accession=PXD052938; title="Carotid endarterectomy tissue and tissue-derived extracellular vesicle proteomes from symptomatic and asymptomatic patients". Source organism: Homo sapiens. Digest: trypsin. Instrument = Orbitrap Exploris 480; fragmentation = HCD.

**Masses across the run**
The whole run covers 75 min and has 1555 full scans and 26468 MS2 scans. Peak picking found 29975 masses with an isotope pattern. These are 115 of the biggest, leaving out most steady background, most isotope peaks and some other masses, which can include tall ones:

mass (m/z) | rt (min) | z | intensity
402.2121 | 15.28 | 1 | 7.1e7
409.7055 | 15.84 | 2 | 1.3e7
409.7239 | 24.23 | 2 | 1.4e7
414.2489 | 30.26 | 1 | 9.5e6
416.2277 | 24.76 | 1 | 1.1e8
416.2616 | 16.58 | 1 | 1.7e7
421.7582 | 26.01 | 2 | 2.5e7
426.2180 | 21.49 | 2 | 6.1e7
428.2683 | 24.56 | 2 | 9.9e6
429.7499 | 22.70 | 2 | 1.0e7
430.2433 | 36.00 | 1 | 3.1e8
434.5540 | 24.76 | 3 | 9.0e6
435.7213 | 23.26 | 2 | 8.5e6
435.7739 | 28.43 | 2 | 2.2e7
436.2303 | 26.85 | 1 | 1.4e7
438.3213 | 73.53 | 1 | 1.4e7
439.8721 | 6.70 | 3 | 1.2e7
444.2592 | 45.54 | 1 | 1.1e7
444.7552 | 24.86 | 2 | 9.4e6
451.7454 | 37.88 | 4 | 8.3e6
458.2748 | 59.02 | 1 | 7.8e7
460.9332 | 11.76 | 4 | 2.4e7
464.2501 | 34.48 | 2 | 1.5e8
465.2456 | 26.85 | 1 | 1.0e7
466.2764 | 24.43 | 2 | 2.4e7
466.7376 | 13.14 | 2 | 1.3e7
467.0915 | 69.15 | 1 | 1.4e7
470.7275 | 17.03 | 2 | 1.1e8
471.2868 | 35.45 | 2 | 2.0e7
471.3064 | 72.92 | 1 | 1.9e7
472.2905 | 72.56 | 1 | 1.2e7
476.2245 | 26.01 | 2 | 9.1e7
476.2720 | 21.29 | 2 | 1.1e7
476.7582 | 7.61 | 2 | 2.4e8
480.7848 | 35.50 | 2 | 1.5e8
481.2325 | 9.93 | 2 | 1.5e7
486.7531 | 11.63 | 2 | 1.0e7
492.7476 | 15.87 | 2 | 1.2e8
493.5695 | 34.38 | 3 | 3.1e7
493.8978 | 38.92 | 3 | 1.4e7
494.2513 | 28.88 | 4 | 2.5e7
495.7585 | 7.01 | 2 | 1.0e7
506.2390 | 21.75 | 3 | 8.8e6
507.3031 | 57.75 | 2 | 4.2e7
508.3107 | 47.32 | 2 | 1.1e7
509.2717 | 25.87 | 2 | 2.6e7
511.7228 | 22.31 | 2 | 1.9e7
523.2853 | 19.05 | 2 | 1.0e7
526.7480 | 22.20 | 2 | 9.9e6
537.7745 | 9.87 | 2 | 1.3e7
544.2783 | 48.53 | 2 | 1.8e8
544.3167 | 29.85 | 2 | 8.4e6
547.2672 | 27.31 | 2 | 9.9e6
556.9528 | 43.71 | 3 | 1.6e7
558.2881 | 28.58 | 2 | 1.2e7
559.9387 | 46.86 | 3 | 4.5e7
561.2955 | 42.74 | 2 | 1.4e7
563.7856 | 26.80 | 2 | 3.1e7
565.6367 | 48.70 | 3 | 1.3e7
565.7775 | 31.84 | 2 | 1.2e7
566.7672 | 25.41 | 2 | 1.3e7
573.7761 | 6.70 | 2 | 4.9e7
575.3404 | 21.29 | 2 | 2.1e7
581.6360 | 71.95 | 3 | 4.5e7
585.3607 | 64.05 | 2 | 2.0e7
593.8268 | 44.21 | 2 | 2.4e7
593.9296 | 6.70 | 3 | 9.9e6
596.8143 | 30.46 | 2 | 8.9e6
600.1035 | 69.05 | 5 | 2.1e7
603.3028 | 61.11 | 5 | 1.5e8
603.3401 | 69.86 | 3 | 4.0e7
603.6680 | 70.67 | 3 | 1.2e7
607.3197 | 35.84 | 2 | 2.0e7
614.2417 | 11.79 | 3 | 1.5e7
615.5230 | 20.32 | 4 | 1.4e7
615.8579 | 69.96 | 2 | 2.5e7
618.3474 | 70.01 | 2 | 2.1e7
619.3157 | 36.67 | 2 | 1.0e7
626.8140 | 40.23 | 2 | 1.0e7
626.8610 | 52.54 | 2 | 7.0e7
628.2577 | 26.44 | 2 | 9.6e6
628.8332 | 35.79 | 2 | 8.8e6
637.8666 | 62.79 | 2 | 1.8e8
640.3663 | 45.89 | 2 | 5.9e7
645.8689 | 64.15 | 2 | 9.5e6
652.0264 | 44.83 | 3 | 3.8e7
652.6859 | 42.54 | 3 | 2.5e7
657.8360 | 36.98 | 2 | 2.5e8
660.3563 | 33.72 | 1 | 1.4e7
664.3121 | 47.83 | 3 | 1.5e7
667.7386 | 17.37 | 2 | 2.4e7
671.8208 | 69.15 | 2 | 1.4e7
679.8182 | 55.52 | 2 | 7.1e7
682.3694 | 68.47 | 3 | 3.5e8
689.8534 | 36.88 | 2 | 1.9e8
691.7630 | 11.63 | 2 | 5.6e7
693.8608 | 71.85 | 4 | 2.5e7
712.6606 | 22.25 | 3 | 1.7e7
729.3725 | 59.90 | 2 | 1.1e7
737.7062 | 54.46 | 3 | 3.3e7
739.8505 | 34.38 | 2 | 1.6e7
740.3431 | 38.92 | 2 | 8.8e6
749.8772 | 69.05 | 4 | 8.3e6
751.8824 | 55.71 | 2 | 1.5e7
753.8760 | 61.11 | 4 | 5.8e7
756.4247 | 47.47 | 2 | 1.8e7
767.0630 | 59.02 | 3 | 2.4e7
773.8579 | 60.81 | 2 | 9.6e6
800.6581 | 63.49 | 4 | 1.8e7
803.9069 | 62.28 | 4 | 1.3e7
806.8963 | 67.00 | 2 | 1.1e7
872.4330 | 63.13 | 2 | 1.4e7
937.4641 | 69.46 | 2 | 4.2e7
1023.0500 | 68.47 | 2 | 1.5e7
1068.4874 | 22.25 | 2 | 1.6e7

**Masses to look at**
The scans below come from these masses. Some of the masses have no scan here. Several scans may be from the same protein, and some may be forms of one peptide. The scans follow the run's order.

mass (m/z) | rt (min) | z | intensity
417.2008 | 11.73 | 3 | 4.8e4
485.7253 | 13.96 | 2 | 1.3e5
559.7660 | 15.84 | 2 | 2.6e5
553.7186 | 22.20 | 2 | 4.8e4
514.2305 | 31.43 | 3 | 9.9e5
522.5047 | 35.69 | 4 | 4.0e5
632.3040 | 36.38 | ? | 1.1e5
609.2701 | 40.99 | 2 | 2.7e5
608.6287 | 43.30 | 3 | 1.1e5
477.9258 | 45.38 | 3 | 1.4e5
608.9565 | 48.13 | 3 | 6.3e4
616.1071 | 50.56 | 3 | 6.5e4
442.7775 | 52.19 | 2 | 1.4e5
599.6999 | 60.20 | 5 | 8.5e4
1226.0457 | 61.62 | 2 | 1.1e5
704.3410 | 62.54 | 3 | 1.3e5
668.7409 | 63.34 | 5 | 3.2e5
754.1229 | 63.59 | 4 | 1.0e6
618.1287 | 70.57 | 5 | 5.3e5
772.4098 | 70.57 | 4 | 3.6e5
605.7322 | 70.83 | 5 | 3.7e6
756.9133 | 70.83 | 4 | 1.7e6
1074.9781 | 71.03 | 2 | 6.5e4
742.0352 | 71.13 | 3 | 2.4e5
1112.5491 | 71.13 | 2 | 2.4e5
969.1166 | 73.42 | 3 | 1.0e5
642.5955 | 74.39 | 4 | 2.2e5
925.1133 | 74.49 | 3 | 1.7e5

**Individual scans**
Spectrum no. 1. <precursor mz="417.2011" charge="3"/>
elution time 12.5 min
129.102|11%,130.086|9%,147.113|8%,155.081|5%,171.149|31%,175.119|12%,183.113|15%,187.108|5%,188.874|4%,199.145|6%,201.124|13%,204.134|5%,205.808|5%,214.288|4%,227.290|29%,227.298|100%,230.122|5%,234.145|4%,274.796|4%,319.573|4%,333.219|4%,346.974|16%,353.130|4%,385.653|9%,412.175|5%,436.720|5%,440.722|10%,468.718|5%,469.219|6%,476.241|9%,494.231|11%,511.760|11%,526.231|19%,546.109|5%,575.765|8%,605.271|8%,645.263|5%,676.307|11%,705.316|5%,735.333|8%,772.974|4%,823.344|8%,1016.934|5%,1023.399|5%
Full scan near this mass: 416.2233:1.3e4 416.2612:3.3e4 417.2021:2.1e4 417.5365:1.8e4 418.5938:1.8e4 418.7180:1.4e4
Plausible peptides:
#1 VVDLM[+15.9949]AHM[+31.9898]ASK (confidence 85%)
Source protein: Glyceraldehyde-3-phosphate dehydrogenase (GAPDH, P04406)
Peak labels: 147.11 y1, 234.15 y2, 605.27 y5, 676.31 y6, 823.34 y7, 412.18 y7++, 468.72 y8++, 526.23 y9++, 575.77 y10++, 199.15 b2, 129.10 y1-H2O, 130.09 y1-NH3, 436.72 y8-CH4SO++, 494.23 y9-CH4SO++, 171.15 a2, 469.22 y8++ isotope

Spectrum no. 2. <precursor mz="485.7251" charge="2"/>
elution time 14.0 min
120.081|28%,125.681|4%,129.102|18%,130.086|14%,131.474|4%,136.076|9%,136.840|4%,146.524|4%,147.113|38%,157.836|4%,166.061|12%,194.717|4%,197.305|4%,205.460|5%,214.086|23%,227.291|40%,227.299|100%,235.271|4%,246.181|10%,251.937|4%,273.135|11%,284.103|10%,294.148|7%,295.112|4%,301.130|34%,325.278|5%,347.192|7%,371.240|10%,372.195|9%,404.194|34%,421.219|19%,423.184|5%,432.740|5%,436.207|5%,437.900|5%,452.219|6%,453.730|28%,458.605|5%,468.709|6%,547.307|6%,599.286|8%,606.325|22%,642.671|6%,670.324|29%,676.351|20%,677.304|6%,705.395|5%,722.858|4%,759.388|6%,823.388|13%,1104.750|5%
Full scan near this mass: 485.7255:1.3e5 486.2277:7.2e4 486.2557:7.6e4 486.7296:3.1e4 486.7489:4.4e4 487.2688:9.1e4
Plausible peptides:
#1 YHAFSAM[+15.9949]K (confidence 99%)
Source protein: Plasma protease C1 inhibitor (SERPING1, P05155)
Peak labels: 147.11 y1, 294.15 y2, 452.22 y4, 599.29 y5, 670.32 y6, 404.19 y7++, 301.13 b2, 677.30 b6, 129.10 y1-H2O, 130.09 y1-NH3, 606.33 y6-CH4SO, 372.20 y7-CH4SO++, 273.14 a2, 453.73 prec-CH4SO++, 120.08 imm. F, 136.08 imm. Y

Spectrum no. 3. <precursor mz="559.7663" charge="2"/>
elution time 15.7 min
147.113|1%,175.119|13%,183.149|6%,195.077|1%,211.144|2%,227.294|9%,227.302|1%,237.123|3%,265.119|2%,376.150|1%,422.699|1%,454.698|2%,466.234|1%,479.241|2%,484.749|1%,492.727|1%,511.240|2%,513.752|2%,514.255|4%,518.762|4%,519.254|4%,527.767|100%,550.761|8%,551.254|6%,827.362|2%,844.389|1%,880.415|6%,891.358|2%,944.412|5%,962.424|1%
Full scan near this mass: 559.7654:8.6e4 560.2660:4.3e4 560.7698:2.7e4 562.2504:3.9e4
Plausible peptides:
#1 PLGEEM[+15.9949]RDR (confidence 65%)
Source protein: Apolipoprotein A-I (APOA1, P02647), if the peptide is right
Peak labels: 175.12 y1, 454.70 y7++, 511.24 y8++, 211.14 b2, 944.41 b8, 844.39 y7-CH4SO, 891.36 y7-NH3, 422.70 y7-CH4SO++, 479.24 y8-CH4SO++, 880.42 b8-CH4SO, 183.15 a2, 527.77 prec-CH4SO++, 550.76 prec-H2O++, 551.25 prec-NH3++

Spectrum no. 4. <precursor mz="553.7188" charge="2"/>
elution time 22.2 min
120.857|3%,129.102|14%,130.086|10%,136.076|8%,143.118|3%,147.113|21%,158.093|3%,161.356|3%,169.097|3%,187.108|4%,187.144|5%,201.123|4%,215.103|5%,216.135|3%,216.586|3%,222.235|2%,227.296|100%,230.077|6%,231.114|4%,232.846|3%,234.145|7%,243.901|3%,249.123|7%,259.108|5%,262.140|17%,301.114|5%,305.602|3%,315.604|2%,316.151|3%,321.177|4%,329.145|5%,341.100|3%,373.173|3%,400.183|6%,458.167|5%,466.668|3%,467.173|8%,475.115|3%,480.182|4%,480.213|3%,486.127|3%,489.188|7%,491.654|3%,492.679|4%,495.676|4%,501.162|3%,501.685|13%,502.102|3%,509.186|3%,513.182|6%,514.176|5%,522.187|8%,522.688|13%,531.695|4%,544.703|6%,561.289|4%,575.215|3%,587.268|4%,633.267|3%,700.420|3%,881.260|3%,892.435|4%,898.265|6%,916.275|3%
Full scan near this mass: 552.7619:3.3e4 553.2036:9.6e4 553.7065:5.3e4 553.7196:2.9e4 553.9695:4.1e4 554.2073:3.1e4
Plausible peptides:
#1 KM[+15.9949]FC[+57.0215]DM[+15.9949]DK (confidence 90%)
Source protein: Tripartite motif-containing protein 43B (TRIM43B, A6NCK2) (or a close relative)
Peak labels: 147.11 y1, 262.14 y2, 129.10 y1-H2O, 130.09 y1-NH3, 259.11 b2-NH3

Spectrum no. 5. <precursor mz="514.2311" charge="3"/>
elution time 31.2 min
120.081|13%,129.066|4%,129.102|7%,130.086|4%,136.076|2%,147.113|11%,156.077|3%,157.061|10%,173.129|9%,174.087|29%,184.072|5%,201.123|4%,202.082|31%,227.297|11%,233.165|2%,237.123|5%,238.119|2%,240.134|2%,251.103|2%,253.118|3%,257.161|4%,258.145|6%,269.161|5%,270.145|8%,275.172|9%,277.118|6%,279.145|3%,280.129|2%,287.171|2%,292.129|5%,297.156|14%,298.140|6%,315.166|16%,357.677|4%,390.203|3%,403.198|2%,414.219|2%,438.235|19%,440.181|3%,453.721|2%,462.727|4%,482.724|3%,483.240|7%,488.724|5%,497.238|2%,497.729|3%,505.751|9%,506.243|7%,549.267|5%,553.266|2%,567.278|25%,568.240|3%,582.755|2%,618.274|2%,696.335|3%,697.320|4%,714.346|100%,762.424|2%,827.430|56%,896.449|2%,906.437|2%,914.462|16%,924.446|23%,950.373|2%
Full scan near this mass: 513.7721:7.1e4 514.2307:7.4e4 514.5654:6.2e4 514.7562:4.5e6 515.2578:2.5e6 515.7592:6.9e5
Plausible peptides:
#1 GTFATLSELHC[+119.0041]DK (confidence 35%)
Source protein: Hemoglobin subunit beta (HBB, P68871) (or a close relative), if the peptide is right
Peak labels: 147.11 y1, 950.37 y7, 582.76 y9++, 618.27 y10++, 129.10 y1-H2O, 130.09 y1-NH3, 120.08 imm. F

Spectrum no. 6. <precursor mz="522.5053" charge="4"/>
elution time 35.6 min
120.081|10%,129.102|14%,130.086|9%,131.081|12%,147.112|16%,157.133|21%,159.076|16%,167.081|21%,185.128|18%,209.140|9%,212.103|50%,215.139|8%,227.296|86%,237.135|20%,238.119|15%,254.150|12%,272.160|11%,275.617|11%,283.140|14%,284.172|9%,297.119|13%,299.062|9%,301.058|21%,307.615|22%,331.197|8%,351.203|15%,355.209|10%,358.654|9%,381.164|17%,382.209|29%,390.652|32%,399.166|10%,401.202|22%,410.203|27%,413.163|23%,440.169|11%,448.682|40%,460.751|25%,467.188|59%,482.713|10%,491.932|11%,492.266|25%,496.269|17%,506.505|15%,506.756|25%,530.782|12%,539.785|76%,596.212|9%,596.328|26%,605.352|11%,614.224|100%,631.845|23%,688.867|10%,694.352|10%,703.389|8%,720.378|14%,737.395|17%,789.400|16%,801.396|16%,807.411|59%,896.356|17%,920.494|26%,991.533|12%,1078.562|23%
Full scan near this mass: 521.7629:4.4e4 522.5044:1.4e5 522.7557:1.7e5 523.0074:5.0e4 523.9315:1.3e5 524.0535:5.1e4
Plausible peptides:
#1 HVDDM[+15.9949]PNALSALSDLHAHK (confidence 99%)
Source protein: Hemoglobin subunit alpha (HBA1, P69905) (or a close relative)
Peak labels: 147.11 y1, 284.17 y2, 355.21 y3, 492.27 y4, 605.35 y5, 720.38 y6, 807.41 y7, 920.49 y8, 460.75 y8++, 991.53 y9, 496.27 y9++, 1078.56 y10, 539.79 y10++, 596.33 y11++, 631.85 y12++, 688.87 y13++, 737.40 y14++, 491.93 y14+++, 237.14 b2, 467.19 b4, 614.22 b5, 307.62 b5++, 413.16 b7++, 896.36 b8, 448.68 b8++, 129.10 y1-H2O, 130.09 y1-NH3, 789.40 y7-H2O, 530.78 y10-H2O++, 596.21 b5-H2O, 440.17 b8-NH3++, 209.14 a2, 506.51 prec-CH4SO++++, 131.08 int. SA-CO, 157.13 int. AL-CO, 159.08 int. SA, 185.13 int. AL, 212.10 int. PN, 254.15 int. ALS-H2O, 272.16 int. ALS, 283.14 int. PNA, 506.76 prec-CH4SO++++ isotope

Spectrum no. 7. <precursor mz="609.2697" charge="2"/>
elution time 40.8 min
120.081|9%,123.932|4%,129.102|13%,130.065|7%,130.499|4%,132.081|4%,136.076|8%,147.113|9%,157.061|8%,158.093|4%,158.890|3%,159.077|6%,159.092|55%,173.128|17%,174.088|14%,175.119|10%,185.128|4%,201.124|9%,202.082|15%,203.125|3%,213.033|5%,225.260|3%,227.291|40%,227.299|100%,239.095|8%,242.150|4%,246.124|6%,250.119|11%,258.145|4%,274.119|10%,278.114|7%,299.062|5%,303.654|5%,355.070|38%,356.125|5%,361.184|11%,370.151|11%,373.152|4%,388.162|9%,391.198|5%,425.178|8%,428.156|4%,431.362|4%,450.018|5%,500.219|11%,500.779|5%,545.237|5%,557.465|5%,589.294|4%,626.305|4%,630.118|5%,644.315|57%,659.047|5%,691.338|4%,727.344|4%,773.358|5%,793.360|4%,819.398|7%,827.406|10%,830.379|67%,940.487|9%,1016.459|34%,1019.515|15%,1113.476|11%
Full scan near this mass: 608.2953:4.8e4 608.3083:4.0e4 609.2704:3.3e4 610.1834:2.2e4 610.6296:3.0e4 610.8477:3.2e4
Plausible peptides:
#1 NSWGEPWGER (confidence 99%)
Source protein: Cathepsin Z (CTSZ, Q9UBR2)
Peak labels: 175.12 y1, 361.18 y3, 644.32 y5, 773.36 y6, 830.38 y7, 1016.46 y8, 202.08 b2, 388.16 b3, 158.09 y1-NH3, 626.31 y5-H2O, 500.22 y8-NH3++, 370.15 b3-H2O, 428.16 b4-NH3, 174.09 a2, 373.15 int. WGE, 159.09 imm. W

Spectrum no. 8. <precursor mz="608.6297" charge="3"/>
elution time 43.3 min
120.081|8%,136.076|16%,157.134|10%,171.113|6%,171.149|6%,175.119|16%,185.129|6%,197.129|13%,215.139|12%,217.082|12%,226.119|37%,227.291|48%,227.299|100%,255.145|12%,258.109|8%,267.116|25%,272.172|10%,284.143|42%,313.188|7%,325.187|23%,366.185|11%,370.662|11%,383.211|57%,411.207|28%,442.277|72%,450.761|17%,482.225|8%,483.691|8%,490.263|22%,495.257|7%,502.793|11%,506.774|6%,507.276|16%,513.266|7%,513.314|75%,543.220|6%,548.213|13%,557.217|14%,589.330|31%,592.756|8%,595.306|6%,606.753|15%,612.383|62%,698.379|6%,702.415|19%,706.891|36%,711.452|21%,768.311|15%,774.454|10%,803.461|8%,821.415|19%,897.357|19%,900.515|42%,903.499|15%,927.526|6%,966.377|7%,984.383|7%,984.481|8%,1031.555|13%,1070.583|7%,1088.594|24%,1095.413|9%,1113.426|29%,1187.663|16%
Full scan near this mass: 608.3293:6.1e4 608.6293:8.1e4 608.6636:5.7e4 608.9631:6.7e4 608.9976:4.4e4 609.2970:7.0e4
Plausible peptides:
#1 GQDHC[+57.0215]GIESEVVAGIPR (confidence 99%)
Source protein: Cathepsin B (CTSB, P07858)
Peak labels: 175.12 y1, 272.17 y2, 442.28 y4, 513.31 y5, 612.38 y6, 711.45 y7, 927.53 y9, 768.31 b7, 897.36 b8, 984.38 b9, 1113.43 b10, 557.22 b10++, 606.75 b11++, 255.15 y2-NH3, 966.38 b9-H2O, 483.69 b9-H2O++, 1095.41 b10-H2O, 548.21 b10-H2O++
Probable co-eluting peptide: ALQEALVLSDR [z=2] - 185.13 b2, 313.19 b3, 490.26 y4, 513.27 b5, 589.33 y5, 702.42 y6

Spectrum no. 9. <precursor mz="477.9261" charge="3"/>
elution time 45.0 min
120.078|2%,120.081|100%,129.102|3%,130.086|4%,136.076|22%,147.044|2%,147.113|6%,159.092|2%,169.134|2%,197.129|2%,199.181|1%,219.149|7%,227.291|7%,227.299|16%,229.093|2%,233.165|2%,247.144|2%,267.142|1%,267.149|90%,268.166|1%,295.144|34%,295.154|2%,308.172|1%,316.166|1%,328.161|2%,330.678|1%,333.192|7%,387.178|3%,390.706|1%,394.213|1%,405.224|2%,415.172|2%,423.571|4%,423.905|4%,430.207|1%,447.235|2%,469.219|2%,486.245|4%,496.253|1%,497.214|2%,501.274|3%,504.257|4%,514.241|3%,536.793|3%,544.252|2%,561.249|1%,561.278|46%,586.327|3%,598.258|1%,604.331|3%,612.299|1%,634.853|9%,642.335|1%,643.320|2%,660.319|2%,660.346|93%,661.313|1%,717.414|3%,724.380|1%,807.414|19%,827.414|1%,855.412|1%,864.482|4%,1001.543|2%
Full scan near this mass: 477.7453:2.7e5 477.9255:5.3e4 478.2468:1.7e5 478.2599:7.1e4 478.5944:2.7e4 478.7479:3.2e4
Plausible peptides:
#1 YPVAHFIDQTLK (confidence 99%)
Source protein: Plasma protease C1 inhibitor (SERPING1, P05155)
Peak labels: 147.11 y1, 604.33 y5, 717.41 y6, 864.48 y7, 1001.54 y8, 501.27 y8++, 536.79 y9++, 586.33 y10++, 634.85 y11++, 423.57 y11+++, 129.10 y1-H2O, 130.09 y1-NH3, 268.17 int. PVA, 308.17 int. VAH, 405.22 int. PVAH, 120.08 imm. F, 136.08 imm. Y, 423.91 y11+++ isotope

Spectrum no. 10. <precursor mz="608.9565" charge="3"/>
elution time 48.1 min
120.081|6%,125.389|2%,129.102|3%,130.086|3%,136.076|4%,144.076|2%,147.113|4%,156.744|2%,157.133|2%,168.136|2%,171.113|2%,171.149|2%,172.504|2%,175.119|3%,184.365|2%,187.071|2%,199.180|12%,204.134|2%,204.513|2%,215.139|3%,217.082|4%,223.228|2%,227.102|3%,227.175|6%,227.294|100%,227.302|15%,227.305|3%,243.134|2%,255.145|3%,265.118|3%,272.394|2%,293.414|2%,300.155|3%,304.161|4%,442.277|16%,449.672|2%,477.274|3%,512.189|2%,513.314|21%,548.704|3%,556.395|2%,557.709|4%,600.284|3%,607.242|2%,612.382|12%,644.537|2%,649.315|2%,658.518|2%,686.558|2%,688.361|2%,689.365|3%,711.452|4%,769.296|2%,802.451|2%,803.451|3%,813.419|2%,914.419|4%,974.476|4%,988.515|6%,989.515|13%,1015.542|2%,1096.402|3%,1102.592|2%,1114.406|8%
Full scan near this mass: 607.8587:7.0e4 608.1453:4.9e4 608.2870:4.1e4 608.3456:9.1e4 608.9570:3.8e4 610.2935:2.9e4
Compared with scan 8, this peptide measures about 0.98 Da heavier. The peaks in common include scan 8's y1, y4, y5, y6 and y7. Shifted by that mass, divided by the ion's charge: that scan's b7 to 769.30, b10 to 1114.41, b10++ to 557.71, b11++ to 607.24.
Plausible peptides:
#1 GQ[+0.9840]DHC[+57.0215]GIESEVVAGIPR (confidence 95%)
Source protein: Cathepsin B (CTSB, P07858)
Peak labels: 175.12 y1, 442.28 y4, 513.31 y5, 612.38 y6, 711.45 y7, 187.07 b2, 769.30 b7, 449.67 b8++, 1114.41 b10, 557.71 b10++, 607.24 b11++, 255.15 y2-NH3, 1096.40 b10-H2O, 548.70 b10-H2O++, 300.16 int. GIE

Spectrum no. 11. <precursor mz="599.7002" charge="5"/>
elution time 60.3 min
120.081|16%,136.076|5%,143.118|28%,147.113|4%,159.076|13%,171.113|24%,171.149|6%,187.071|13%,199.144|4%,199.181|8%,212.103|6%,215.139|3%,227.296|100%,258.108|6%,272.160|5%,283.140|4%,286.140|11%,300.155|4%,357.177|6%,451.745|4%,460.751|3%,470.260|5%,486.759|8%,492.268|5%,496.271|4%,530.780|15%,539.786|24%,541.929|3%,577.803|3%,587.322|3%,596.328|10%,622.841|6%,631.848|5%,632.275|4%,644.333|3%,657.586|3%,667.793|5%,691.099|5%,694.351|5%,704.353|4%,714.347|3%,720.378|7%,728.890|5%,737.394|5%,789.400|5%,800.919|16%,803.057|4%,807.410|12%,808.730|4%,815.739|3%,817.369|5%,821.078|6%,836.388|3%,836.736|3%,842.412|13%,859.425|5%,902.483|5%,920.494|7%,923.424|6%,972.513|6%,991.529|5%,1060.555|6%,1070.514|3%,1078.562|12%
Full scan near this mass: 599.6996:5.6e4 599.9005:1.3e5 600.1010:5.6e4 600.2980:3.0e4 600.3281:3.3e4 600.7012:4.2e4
Compared with scan 6, this peptide measures about 907.47 Da heavier. Shared peaks include scan 6's y8++, y9, y9++, y10, y10++, y11++, y12++ and y14++.
Plausible peptides:
#1 VADALTNAVAHVDD[-18.0106]M[+15.9949]PNALSALSDLHAHK (confidence 70%)
#2 VADALTNAVAHVD[-18.0106]DM[+15.9949]PNALSALSDLHAHK (confidence 15%)
Same sequence; the site is what is uncertain.
Source protein: Hemoglobin subunit alpha (HBA1, P69905) (or a close relative)
Peak labels, assuming the first: 147.11 y1, 492.27 y4, 720.38 y6, 807.41 y7, 920.49 y8, 460.75 y8++, 991.53 y9, 496.27 y9++, 1078.56 y10, 539.79 y10++, 596.33 y11++, 631.85 y12++, 737.39 y14++, 859.43 y16++, 1070.51 y20++, 808.73 y23+++, 842.41 y24+++, 171.11 b2, 286.14 b3, 357.18 b4, 470.26 b5, 789.40 y7-H2O, 902.48 y8-H2O, 451.75 y8-H2O++, 1060.56 y10-H2O, 530.78 y10-H2O++, 587.32 y11-H2O++, 622.84 y12-H2O++, 143.12 a2, 159.08 int. SA, 187.07 int. AD, 212.10 int. PN, 215.14 int. LT, 258.11 int. ADA, 272.16 int. ALS, 283.14 int. PNA, 300.16 int. DAL

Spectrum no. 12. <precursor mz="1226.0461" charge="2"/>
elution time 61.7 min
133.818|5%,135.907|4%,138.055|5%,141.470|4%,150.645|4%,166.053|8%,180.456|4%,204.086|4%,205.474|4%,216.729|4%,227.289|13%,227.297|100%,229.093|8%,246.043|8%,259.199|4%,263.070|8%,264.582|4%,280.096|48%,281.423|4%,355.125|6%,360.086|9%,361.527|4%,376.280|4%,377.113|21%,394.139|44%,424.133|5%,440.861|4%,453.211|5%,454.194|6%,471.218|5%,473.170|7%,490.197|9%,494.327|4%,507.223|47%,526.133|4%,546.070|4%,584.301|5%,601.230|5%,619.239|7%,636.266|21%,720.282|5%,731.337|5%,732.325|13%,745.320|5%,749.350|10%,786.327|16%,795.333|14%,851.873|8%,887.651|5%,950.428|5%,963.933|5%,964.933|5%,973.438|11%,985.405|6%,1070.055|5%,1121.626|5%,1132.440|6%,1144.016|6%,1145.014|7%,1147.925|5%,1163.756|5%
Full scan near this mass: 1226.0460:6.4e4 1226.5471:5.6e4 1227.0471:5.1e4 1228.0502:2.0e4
Plausible peptides:
#1 EENLSMHQM[+31.9898]LDQTLLELNNM[+15.9949] (confidence 30%)
#2 EENLSM[+31.9898]HQMLDQTLLELNNM[+15.9949] (confidence 10%)
Same sequence; the site is what is uncertain.
Source protein: Isoform 3 of Tropomyosin alpha-1 chain (TPM1, P09493-3) (or a close relative), if the peptide is right
Peak labels, assuming the first: 166.05 y1, 280.10 y2, 394.14 y3, 507.22 y4, 636.27 y5, 749.35 y6, 1132.44 b9, 795.33 b13++, 851.87 b14++, 263.07 y2-NH3, 377.11 y3-NH3, 490.20 y4-NH3, 619.24 y5-NH3, 731.34 y6-H2O, 732.33 y6-NH3, 355.13 b3-H2O, 786.33 b13-H2O++, 963.93 b16-H2O++, 229.09 int. NN, 471.22 int. ELNN

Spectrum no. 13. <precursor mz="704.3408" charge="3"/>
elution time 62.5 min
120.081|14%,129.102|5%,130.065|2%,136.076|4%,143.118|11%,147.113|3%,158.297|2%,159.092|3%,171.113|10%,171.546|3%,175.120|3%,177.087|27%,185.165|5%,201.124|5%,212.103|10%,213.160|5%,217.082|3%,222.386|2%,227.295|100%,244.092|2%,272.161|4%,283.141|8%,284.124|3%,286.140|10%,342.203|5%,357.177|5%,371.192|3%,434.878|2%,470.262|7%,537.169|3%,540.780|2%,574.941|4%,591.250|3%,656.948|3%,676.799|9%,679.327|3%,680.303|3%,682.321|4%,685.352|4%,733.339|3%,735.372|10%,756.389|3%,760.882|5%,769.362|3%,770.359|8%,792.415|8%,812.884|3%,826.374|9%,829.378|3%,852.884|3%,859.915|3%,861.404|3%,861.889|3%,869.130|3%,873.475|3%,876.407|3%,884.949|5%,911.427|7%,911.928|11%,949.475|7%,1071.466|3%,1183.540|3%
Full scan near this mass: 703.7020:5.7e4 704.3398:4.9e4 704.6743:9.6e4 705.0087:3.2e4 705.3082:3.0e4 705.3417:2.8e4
Plausible peptides:
#1 VADALTNAVAHVDDM[+15.9949]PNALSA (confidence 85%)
Source protein: Hemoglobin subunit alpha (HBA1, P69905) (or a close relative)
Peak labels: 177.09 y2, 171.11 b2, 286.14 b3, 357.18 b4, 470.26 b5, 685.35 b7, 756.39 b8, 770.36 b15++, 911.43 b18++, 272.16 y3-H2O, 143.12 a2, 283.14 int. PNA, 371.19 int. ADAL, 911.93 b18++ isotope

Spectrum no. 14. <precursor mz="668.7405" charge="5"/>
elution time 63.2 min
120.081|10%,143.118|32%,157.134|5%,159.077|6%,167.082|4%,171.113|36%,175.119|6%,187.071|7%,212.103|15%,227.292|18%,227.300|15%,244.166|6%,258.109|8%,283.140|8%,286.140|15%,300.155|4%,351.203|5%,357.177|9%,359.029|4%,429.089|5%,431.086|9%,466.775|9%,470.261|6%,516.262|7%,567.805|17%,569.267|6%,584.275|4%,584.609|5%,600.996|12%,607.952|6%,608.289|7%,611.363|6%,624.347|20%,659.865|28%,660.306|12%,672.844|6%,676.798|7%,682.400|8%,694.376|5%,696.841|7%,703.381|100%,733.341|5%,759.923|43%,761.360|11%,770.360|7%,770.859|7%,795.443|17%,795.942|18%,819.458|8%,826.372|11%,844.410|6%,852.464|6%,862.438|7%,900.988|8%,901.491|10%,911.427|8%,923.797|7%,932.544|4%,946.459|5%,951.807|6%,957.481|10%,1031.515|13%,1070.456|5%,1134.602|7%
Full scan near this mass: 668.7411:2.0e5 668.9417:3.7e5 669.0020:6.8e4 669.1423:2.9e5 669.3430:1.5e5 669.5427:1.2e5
Against scan 13, this peptide measures about 1228.67 Da heavier. The peaks in common include scan 13's b2, b3, b4, b5, b15++ and b18++.
Plausible peptides:
#1 VADALTNAVAHVDDM[+15.9949]PNALSALSDLHAHK[+58.0055]LR (confidence 70%)
Source protein: Hemoglobin subunit alpha (HBA1, P69905) (or a close relative), if the peptide is right
Peak labels: 175.12 y1, 611.36 y4, 682.40 y5, 819.46 y6, 932.54 y7, 466.78 y7++, 1134.60 y9, 567.81 y9++, 624.35 y10++, 659.87 y11++, 703.38 y12++, 759.92 y13++, 795.44 y14++, 852.46 y15++, 900.99 y16++, 601.00 y16+++, 923.80 y25+++, 957.48 y26+++, 171.11 b2, 286.14 b3, 357.18 b4, 470.26 b5, 696.84 b14++, 770.36 b15++, 911.43 b18++, 694.38 y12-H2O++, 761.36 b15-H2O++, 143.12 a2, 159.08 int. SA, 187.07 int. AD, 212.10 int. PN, 258.11 int. ADA, 283.14 int. PNA, 300.16 int. DAL, 770.86 b15++ isotope, 795.94 y14++ isotope, 901.49 y16++ isotope

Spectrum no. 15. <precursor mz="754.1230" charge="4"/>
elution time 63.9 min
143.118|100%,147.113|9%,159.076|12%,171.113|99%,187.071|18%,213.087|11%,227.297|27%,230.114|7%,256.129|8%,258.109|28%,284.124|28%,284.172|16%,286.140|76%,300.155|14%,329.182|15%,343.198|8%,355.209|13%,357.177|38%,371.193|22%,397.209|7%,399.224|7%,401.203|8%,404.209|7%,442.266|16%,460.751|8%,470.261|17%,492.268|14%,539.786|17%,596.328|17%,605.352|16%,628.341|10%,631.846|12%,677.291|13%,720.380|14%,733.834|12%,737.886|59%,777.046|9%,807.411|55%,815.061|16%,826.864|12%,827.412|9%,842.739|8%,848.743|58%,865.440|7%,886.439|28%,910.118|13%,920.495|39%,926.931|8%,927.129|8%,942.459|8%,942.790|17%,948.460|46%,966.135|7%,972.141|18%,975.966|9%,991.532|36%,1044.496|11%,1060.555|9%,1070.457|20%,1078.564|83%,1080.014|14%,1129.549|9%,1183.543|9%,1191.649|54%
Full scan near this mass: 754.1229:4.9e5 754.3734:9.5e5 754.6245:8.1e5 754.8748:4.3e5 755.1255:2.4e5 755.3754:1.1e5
Against scan 13, the neutral mass is about 902.46 Da heavier. Shared peaks include scan 13's b2, b3, b4 and b5.
Plausible peptides:
#1 VADALTNAVAHVDDM[+15.9949]PN[+0.9840]ALSALSDLHAHK (confidence 95%)
Source protein: Hemoglobin subunit alpha (HBA1, P69905) (or a close relative)
Peak labels: 147.11 y1, 284.17 y2, 355.21 y3, 492.27 y4, 605.35 y5, 720.38 y6, 807.41 y7, 404.21 y7++, 920.50 y8, 460.75 y8++, 991.53 y9, 1078.56 y10, 539.79 y10++, 1191.65 y11, 596.33 y11++, 631.85 y12++, 737.89 y14++, 975.97 y18++, 1044.50 y19++, 1080.01 y20++, 1129.55 y21++, 777.05 y22+++, 815.06 y23+++, 848.74 y24+++, 886.44 y25+++, 910.12 y26+++, 948.46 y27+++, 972.14 y28+++, 171.11 b2, 286.14 b3, 357.18 b4, 470.26 b5, 1060.56 y10-H2O, 143.12 a2, 329.18 a4, 442.27 a5, 159.08 int. SA, 187.07 int. AD, 213.09 int. PN[+0.9840], 258.11 int. ADA, 284.12 int. PN[+0.9840]A, 300.16 int. DAL, 343.20 int. ALSA, 371.19 int. ADAL, 397.21 int. PN[+0.9840]AL, 401.20 int. DALT

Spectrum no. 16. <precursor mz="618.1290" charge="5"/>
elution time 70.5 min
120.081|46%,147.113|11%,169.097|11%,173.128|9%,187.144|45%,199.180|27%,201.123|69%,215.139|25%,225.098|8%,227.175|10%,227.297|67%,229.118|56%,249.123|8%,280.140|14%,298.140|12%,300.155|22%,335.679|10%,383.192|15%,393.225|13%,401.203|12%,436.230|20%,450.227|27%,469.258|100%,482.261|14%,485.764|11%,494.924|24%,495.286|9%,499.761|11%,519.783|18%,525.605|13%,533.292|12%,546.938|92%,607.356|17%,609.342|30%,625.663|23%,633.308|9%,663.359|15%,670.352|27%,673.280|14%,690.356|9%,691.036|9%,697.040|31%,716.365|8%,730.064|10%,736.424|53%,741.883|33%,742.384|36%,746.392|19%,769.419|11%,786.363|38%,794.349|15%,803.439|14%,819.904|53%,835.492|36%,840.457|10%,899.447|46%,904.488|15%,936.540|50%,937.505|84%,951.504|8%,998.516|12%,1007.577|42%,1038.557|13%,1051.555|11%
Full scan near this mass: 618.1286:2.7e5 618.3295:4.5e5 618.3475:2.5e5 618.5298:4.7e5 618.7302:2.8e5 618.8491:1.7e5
Plausible peptides:
#1 LLSHC[+119.0041]LLVTLAAHLPAEFTPAVHASLDK (confidence 85%)
Source protein: Hemoglobin subunit alpha (HBA1, P69905) (or a close relative)
Peak labels: 147.11 y1, 533.29 y5, 670.35 y6, 335.68 y6++, 769.42 y7, 840.46 y8, 937.51 y9, 469.26 y9++, 1038.56 y10, 519.78 y10++, 741.88 y14++, 494.92 y14+++, 625.66 y18+++, 663.36 y19+++, 697.04 y20+++, 730.06 y21+++, 227.18 b2, 673.28 b5, 786.36 b6, 899.45 b7, 450.23 b7++, 998.52 b8, 499.76 b8++, 746.39 b13++, 951.50 b17++, 199.18 a2, 169.10 int. PA, 173.13 int. LS-CO, 187.14 int. TL-CO, 201.12 int. LS, 215.14 int. TL, 225.10 int. SH, 229.12 int. LD, 249.12 int. FT, 280.14 int. AAH, 298.14 int. PAE, 393.23 int. LAAH, 120.08 imm. F, 742.38 y14++ isotope

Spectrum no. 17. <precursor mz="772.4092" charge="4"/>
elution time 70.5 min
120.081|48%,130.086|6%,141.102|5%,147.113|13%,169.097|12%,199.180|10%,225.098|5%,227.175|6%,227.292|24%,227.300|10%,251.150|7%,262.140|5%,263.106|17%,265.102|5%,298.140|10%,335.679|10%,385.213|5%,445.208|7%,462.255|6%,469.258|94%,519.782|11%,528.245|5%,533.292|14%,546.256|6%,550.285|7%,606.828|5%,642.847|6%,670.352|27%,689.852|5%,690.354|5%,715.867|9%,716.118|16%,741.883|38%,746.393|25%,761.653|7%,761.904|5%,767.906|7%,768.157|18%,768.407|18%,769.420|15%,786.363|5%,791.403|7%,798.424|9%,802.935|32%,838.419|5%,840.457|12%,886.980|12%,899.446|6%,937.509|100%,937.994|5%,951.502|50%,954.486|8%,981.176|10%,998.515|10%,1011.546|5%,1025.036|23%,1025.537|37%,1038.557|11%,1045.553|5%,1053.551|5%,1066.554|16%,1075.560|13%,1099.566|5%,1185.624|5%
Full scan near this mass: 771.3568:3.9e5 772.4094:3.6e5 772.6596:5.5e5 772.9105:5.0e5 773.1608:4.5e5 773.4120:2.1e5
The same neutral mass as scan 16, at another charge and at about the same time. The peaks in common include scan 16's y6++, y7, y8, y9, y9++, y10, y10++ and y14++.
Plausible peptides:
#1 LLSHC[+119.0041]LLVTLAAHLPAEFTPAVHASLDK (confidence 85%)
Source protein: Hemoglobin subunit alpha (HBA1, P69905) (or a close relative)
Peak labels: 147.11 y1, 262.14 y2, 462.26 y4, 533.29 y5, 670.35 y6, 335.68 y6++, 769.42 y7, 385.21 y7++, 840.46 y8, 937.51 y9, 469.26 y9++, 1038.56 y10, 519.78 y10++, 1185.62 y11, 741.88 y14++, 798.42 y15++, 937.99 y18++, 715.87 y26++++, 227.18 b2, 786.36 b6, 899.45 b7, 998.52 b8, 1099.57 b9, 550.29 b9++, 606.83 b10++, 746.39 b13++, 802.94 b14++, 886.98 b16++, 951.50 b17++, 1025.04 b18++, 1075.56 b19++, 130.09 y1-NH3, 1066.55 b19-H2O++, 199.18 a2, 767.91 prec-H2O++++, 768.16 prec-NH3++++, 141.10 int. PA-CO, 169.10 int. PA, 225.10 int. SH, 251.15 int. HL, 298.14 int. PAE, 445.21 int. PAEF, 546.26 int. PAEFT, 120.08 imm. F, 716.12 y26++++ isotope, 768.41 prec-NH3++++ isotope, 1025.54 b18++ isotope

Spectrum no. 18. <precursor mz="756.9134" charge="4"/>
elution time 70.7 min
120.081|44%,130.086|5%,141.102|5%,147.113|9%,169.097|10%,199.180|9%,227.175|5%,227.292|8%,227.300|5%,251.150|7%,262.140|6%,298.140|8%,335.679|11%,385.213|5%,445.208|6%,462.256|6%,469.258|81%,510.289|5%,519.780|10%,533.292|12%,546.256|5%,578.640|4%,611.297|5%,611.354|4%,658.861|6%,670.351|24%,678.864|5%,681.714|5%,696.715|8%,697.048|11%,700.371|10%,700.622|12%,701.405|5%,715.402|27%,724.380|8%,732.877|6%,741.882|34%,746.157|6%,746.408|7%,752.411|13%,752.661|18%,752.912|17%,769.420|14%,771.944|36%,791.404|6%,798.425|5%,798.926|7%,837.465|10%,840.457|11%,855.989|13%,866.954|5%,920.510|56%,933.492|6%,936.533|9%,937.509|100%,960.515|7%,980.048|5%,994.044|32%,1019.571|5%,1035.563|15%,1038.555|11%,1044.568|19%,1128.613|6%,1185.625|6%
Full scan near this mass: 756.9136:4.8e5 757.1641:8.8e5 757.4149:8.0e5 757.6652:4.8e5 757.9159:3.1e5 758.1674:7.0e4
Against scan 17, the neutral mass is about 61.98 Da lighter. The peaks in common include that scan's y8, y9, y9++, y10, y10++, y11, y14++ and y15++. Moved by the same mass, divided by the ion's charge: scan 17's b6 to 724.38, b7 to 837.47, b8 to 936.53, b13++ to 715.40, b14++ to 771.94.
Plausible peptides:
#1 LLSHC[+57.0215]LLVTLAAHLPAEFTPAVHASLDK (confidence 99%)
Source protein: Hemoglobin subunit alpha (HBA1, P69905) (or a close relative)
Peak labels: 147.11 y1, 262.14 y2, 462.26 y4, 533.29 y5, 670.35 y6, 335.68 y6++, 769.42 y7, 385.21 y7++, 840.46 y8, 937.51 y9, 469.26 y9++, 1038.56 y10, 519.78 y10++, 1185.63 y11, 741.88 y14++, 798.43 y15++, 866.95 y16++, 933.49 y26+++, 700.37 y26++++, 227.18 b2, 611.30 b5, 724.38 b6, 837.47 b7, 936.53 b8, 611.35 b11++, 715.40 b13++, 771.94 b14++, 855.99 b16++, 920.51 b17++, 994.04 b18++, 1044.57 b19++, 696.72 b19+++, 1128.61 b21++, 130.09 y1-NH3, 732.88 y14-H2O++, 1019.57 b9-H2O, 510.29 b9-H2O++, 1035.56 b19-H2O++, 199.18 a2, 752.41 prec-H2O++++, 752.66 prec-NH3++++, 141.10 int. PA-CO, 169.10 int. PA, 251.15 int. HL, 298.14 int. PAE, 445.21 int. PAEF, 546.26 int. PAEFT, 120.08 imm. F, 697.05 b19+++ isotope, 700.62 y26++++ isotope, 752.91 prec-NH3++++ isotope, 798.93 y15++ isotope

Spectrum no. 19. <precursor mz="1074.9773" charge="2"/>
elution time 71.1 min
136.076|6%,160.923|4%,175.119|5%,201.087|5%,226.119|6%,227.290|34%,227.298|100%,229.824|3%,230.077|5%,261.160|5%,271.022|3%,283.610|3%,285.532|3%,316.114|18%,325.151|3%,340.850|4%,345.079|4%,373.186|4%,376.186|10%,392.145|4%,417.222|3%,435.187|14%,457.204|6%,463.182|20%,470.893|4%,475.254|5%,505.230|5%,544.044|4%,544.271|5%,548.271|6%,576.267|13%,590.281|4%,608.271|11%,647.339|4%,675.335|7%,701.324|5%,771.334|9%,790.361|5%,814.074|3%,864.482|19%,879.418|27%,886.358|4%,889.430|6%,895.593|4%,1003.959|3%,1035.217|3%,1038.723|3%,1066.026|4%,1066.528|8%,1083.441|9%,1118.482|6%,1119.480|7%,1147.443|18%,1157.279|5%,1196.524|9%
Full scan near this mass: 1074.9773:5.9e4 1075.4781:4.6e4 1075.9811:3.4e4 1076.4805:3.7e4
Plausible peptides:
#1 AEDFIVDVINM[+15.9949]DYGM[+15.9949]QEK (confidence 99%)
Source protein: Deoxynucleoside triphosphate triphosphohydrolase SAMHD1 (SAMHD1, Q9Y3Z3)
Peak labels: 608.27 y5, 771.33 y6, 886.36 y7, 1147.44 y9, 201.09 b2, 316.11 b3, 463.18 b4, 576.27 b5, 675.34 b6, 790.36 b7, 889.43 b8, 544.27 y5-CH4SO, 1083.44 y9-CH4SO, 1196.52 y10-CH4SO, 435.19 a4, 548.27 a5, 647.34 a6, 376.19 int. DFI, 392.15 int. EDF, 475.25 int. DFIV, 505.23 int. EDFI, 136.08 imm. Y

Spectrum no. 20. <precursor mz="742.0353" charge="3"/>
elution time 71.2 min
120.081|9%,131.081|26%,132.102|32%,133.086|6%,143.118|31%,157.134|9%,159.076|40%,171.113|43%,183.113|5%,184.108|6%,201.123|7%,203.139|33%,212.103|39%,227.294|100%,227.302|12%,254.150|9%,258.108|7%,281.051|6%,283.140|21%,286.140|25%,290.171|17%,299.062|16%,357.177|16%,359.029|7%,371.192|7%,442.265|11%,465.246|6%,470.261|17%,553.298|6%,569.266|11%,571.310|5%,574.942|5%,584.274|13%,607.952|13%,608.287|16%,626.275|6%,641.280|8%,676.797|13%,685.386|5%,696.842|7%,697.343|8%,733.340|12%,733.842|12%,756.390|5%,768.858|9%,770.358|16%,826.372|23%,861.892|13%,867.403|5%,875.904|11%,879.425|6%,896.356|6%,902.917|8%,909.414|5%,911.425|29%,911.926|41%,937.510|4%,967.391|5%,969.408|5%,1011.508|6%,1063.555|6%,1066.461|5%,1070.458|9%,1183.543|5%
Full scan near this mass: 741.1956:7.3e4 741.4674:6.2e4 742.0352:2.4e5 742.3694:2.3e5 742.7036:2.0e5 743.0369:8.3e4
Against scan 13, this peptide measures about 113.08 Da heavier. Recurring here: scan 13's b2, b3, b4, b5, b8, b15++ and b18++. Shifted by that mass: scan 13's y2 to 290.17 (y3 here).
Plausible peptides:
#1 VADALTNAVAHVDDM[+15.9949]PNALSAL (confidence 99%)
Source protein: Hemoglobin subunit alpha (HBA1, P69905) (or a close relative)
Peak labels: 132.10 y1, 203.14 y2, 290.17 y3, 685.39 y7, 171.11 b2, 286.14 b3, 357.18 b4, 470.26 b5, 571.31 b6, 756.39 b8, 1063.56 b11, 696.84 b14++, 770.36 b15++, 875.90 b17++, 911.43 b18++, 553.30 b6-H2O, 902.92 b18-NH3++, 143.12 a2, 442.27 a5, 258.11 int. ADA, 283.14 int. PNA, 371.19 int. ADAL, 697.34 b14++ isotope, 911.93 b18++ isotope

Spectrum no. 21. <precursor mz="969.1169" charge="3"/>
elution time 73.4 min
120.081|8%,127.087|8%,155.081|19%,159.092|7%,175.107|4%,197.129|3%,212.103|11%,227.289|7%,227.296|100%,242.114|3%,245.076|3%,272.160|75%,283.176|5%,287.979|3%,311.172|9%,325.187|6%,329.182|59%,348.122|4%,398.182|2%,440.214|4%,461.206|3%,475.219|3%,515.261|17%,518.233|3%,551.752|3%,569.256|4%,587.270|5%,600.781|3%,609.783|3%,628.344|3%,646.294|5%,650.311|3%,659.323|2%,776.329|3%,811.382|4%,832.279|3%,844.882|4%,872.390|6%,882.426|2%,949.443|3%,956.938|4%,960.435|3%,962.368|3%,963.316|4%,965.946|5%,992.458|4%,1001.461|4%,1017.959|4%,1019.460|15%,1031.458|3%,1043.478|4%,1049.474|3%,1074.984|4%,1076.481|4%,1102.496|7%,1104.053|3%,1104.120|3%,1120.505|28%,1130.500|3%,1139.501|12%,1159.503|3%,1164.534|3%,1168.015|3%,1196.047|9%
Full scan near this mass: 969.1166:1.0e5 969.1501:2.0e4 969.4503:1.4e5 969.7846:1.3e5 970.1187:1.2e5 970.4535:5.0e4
Plausible peptides:
#1 APHPDQPEFTPVQDELEAM[+15.9949]ELWGPGV (confidence 99%)
Source protein: Collagen alpha-1(XIV) chain (COL14A1, Q05707)
Peak labels: 175.11 y2, 272.16 y3, 329.18 y4, 515.26 y5, 628.34 y6, 518.23 b5, 646.29 b6, 872.39 b8, 1019.46 b9, 1120.51 b10, 844.88 b15++, 965.95 b17++, 1001.46 b18++, 1074.98 b19++, 1139.50 b20++, 1196.05 b21++, 311.17 y4-H2O, 1102.50 b10-H2O, 551.75 b10-H2O++, 956.94 b17-H2O++, 992.46 b18-H2O++, 1130.50 b20-H2O++, 127.09 int. GP-CO, 155.08 int. GP, 197.13 int. PV, 212.10 int. GPG, 245.08 int. DE, 325.19 int. PVQ, 348.12 int. EAM[+15.9949], 398.18 int. WGPG, 440.21 int. PVQD, 461.21 int. LEAM[+15.9949], 475.22 int. PEFT, 569.26 int. PVQDE, 120.08 imm. F, 159.09 imm. W

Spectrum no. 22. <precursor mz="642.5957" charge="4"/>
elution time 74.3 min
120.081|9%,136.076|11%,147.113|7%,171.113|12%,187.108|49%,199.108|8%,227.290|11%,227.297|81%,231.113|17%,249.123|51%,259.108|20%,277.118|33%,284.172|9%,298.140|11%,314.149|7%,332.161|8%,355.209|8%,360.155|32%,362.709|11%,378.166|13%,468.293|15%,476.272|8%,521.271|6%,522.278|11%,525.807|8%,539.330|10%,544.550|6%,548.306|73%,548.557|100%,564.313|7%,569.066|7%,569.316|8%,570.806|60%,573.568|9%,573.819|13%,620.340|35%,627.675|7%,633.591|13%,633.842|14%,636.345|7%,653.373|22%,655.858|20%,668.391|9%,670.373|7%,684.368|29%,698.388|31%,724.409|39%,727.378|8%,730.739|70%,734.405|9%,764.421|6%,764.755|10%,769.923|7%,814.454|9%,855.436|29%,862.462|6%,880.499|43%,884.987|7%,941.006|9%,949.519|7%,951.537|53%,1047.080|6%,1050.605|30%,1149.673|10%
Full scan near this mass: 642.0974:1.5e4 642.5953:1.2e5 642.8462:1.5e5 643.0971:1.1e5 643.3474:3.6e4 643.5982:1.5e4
Plausible peptides:
#1 EFTPPVQAAYQK[+58.0055]VVAGVANALAHK (confidence 75%)
Source protein: Hemoglobin subunit beta (HBB, P68871) (or a close relative), if the peptide is right
Peak labels: 147.11 y1, 284.17 y2, 355.21 y3, 468.29 y4, 539.33 y5, 653.37 y6, 724.41 y7, 362.71 y7++, 880.50 y9, 951.54 y10, 476.27 y10++, 1050.61 y11, 525.81 y11++, 1149.67 y12, 668.39 y13++, 884.99 y17++, 1047.08 y20++, 698.39 y20+++, 730.74 y21+++, 548.31 y21++++, 764.42 y22+++, 573.57 y22++++, 277.12 b2, 378.17 b3, 636.35 y6-NH3, 259.11 b2-H2O, 360.16 b3-H2O, 249.12 a2, 171.11 int. VA, 199.11 int. TP, 564.31 int. PPVQAA, 120.08 imm. F, 136.08 imm. Y, 548.56 y21++++ isotope, 573.82 y22++++ isotope, 764.76 y22+++ isotope

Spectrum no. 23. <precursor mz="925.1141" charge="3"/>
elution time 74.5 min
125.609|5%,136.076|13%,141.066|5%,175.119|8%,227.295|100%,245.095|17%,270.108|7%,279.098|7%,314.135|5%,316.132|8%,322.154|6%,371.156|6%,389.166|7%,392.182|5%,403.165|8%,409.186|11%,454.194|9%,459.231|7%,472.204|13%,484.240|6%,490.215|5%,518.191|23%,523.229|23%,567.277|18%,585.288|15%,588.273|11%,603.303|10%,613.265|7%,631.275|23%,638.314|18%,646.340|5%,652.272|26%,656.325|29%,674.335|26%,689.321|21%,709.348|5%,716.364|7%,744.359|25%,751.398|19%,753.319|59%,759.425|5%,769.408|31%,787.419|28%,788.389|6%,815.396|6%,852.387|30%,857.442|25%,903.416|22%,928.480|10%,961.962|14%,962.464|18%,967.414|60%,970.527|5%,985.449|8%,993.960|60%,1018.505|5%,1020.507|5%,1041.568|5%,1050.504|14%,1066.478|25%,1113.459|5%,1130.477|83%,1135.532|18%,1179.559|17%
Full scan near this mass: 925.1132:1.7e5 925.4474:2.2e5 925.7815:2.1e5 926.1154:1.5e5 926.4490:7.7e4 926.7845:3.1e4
Plausible peptides:
#1 GTETTLALPM[+15.9949]ASDLLLYDVTENSM[+15.9949]R (confidence 99%)
Source protein: Collagen alpha-1(XIV) chain (COL14A1, Q05707)
Peak labels: 175.12 y1, 322.15 y2, 409.19 y3, 523.23 y4, 652.27 y5, 753.32 y6, 852.39 y7, 967.41 y8, 1130.48 y9, 993.96 y17++, 1050.50 y18++, 389.17 b4, 490.22 b5, 603.30 b6, 674.34 b7, 787.42 b8, 459.23 y4-CH4SO, 588.27 y5-CH4SO, 689.32 y6-CH4SO, 788.39 y7-CH4SO, 903.42 y8-CH4SO, 1066.48 y9-CH4SO, 1113.46 y9-NH3, 1179.56 y10-CH4SO, 961.96 y17-CH4SO++, 985.45 y17-NH3++, 1018.51 y18-CH4SO++, 141.07 b2-H2O, 270.11 b3-H2O, 371.16 b4-H2O, 472.20 b5-H2O, 585.29 b6-H2O, 656.33 b7-H2O, 769.41 b8-H2O, 646.34 a7, 759.43 a8, 245.10 int. PM[+15.9949], 279.10 int. YD, 316.13 int. PM[+15.9949]A, 392.18 int. LYD, 403.17 int. PM[+15.9949]AS, 518.19 int. PM[+15.9949]ASD, 631.28 int. PM[+15.9949]ASDL, 136.08 imm. Y, 962.46 y17-CH4SO++ isotope

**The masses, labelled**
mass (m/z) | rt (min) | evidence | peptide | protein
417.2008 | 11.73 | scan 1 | VVDLM[+15.9949]AHM[+31.9898]ASK | GAPDH
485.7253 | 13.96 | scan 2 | YHAFSAM[+15.9949]K | SERPING1
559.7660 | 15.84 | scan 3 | PLGEEM[+15.9949]RDR (uncertain) | APOA1, if the peptide is right
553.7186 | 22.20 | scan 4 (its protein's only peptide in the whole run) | KM[+15.9949]FC[+57.0215]DM[+15.9949]DK | TRIM43B (or a close relative) (rests on one peptide)
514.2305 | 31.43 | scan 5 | GTFATLSELHC[+119.0041]DK (only a guess) | HBB (or a close relative), if the peptide is right
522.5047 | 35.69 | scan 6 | HVDDM[+15.9949]PNALSALSDLHAHK | HBA1 (or a close relative)
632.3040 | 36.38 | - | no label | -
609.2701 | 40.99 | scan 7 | NSWGEPWGER | CTSZ
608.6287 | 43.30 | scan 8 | GQDHC[+57.0215]GIESEVVAGIPR | CTSB
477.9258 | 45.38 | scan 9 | YPVAHFIDQTLK | SERPING1
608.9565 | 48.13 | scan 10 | GQ[+0.9840]DHC[+57.0215]GIESEVVAGIPR | CTSB
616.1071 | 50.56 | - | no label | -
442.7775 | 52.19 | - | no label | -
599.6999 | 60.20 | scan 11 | VADALTNAVAHVDD[-18.0106]M[+15.9949]PNALSALSDLHAHK (site uncertain) | HBA1 (or a close relative)
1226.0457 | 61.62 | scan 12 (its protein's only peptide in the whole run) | EENLSMHQM[+31.9898]LDQTLLELNNM[+15.9949] (only a guess) | TPM1 (or a close relative), if the peptide is right (rests on one peptide)
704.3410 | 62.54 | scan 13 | VADALTNAVAHVDDM[+15.9949]PNALSA | HBA1 (or a close relative)
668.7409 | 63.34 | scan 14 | VADALTNAVAHVDDM[+15.9949]PNALSALSDLHAHK[+58.0055]LR (uncertain) | HBA1 (or a close relative), if the peptide is right
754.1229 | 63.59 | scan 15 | VADALTNAVAHVDDM[+15.9949]PN[+0.9840]ALSALSDLHAHK | HBA1 (or a close relative)
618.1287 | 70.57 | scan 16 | LLSHC[+119.0041]LLVTLAAHLPAEFTPAVHASLDK | HBA1 (or a close relative)
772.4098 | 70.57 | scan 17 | LLSHC[+119.0041]LLVTLAAHLPAEFTPAVHASLDK | HBA1 (or a close relative)
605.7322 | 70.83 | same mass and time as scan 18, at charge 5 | LLSHC[+57.0215]LLVTLAAHLPAEFTPAVHASLDK | HBA1 (or a close relative)
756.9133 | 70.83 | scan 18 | LLSHC[+57.0215]LLVTLAAHLPAEFTPAVHASLDK | HBA1 (or a close relative)
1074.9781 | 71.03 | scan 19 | AEDFIVDVINM[+15.9949]DYGM[+15.9949]QEK | SAMHD1
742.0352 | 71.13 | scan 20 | VADALTNAVAHVDDM[+15.9949]PNALSAL | HBA1 (or a close relative)
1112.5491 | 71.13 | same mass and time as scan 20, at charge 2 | VADALTNAVAHVDDM[+15.9949]PNALSAL | HBA1 (or a close relative)
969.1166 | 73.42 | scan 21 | APHPDQPEFTPVQDELEAM[+15.9949]ELWGPGV | COL14A1
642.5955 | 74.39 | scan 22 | EFTPPVQAAYQK[+58.0055]VVAGVANALAHK (uncertain) | HBB (or a close relative), if the peptide is right
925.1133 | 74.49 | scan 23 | GTETTLALPM[+15.9949]ASDLLLYDVTENSM[+15.9949]R | COL14A1

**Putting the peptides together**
- Scans 2 and 9: 2 peptides of Plasma protease C1 inhibitor (SERPING1, P05155). These scans cover residues 154-161 and 330-341 of its 500 residues.
- Scans 6, 11, 13, 15, 16, 17, 18 and 20: 5 peptides of Hemoglobin subunit alpha (HBA1, P69905). These scans cover residues 63-91 and 101-128 of its 142 residues. Scan 14 may belong here too.
- Scans 21 and 23: 2 peptides of Collagen alpha-1(XIV) chain (COL14A1, Q05707). These scans cover residues 436-460 and 1771-1796 of its 1796 residues.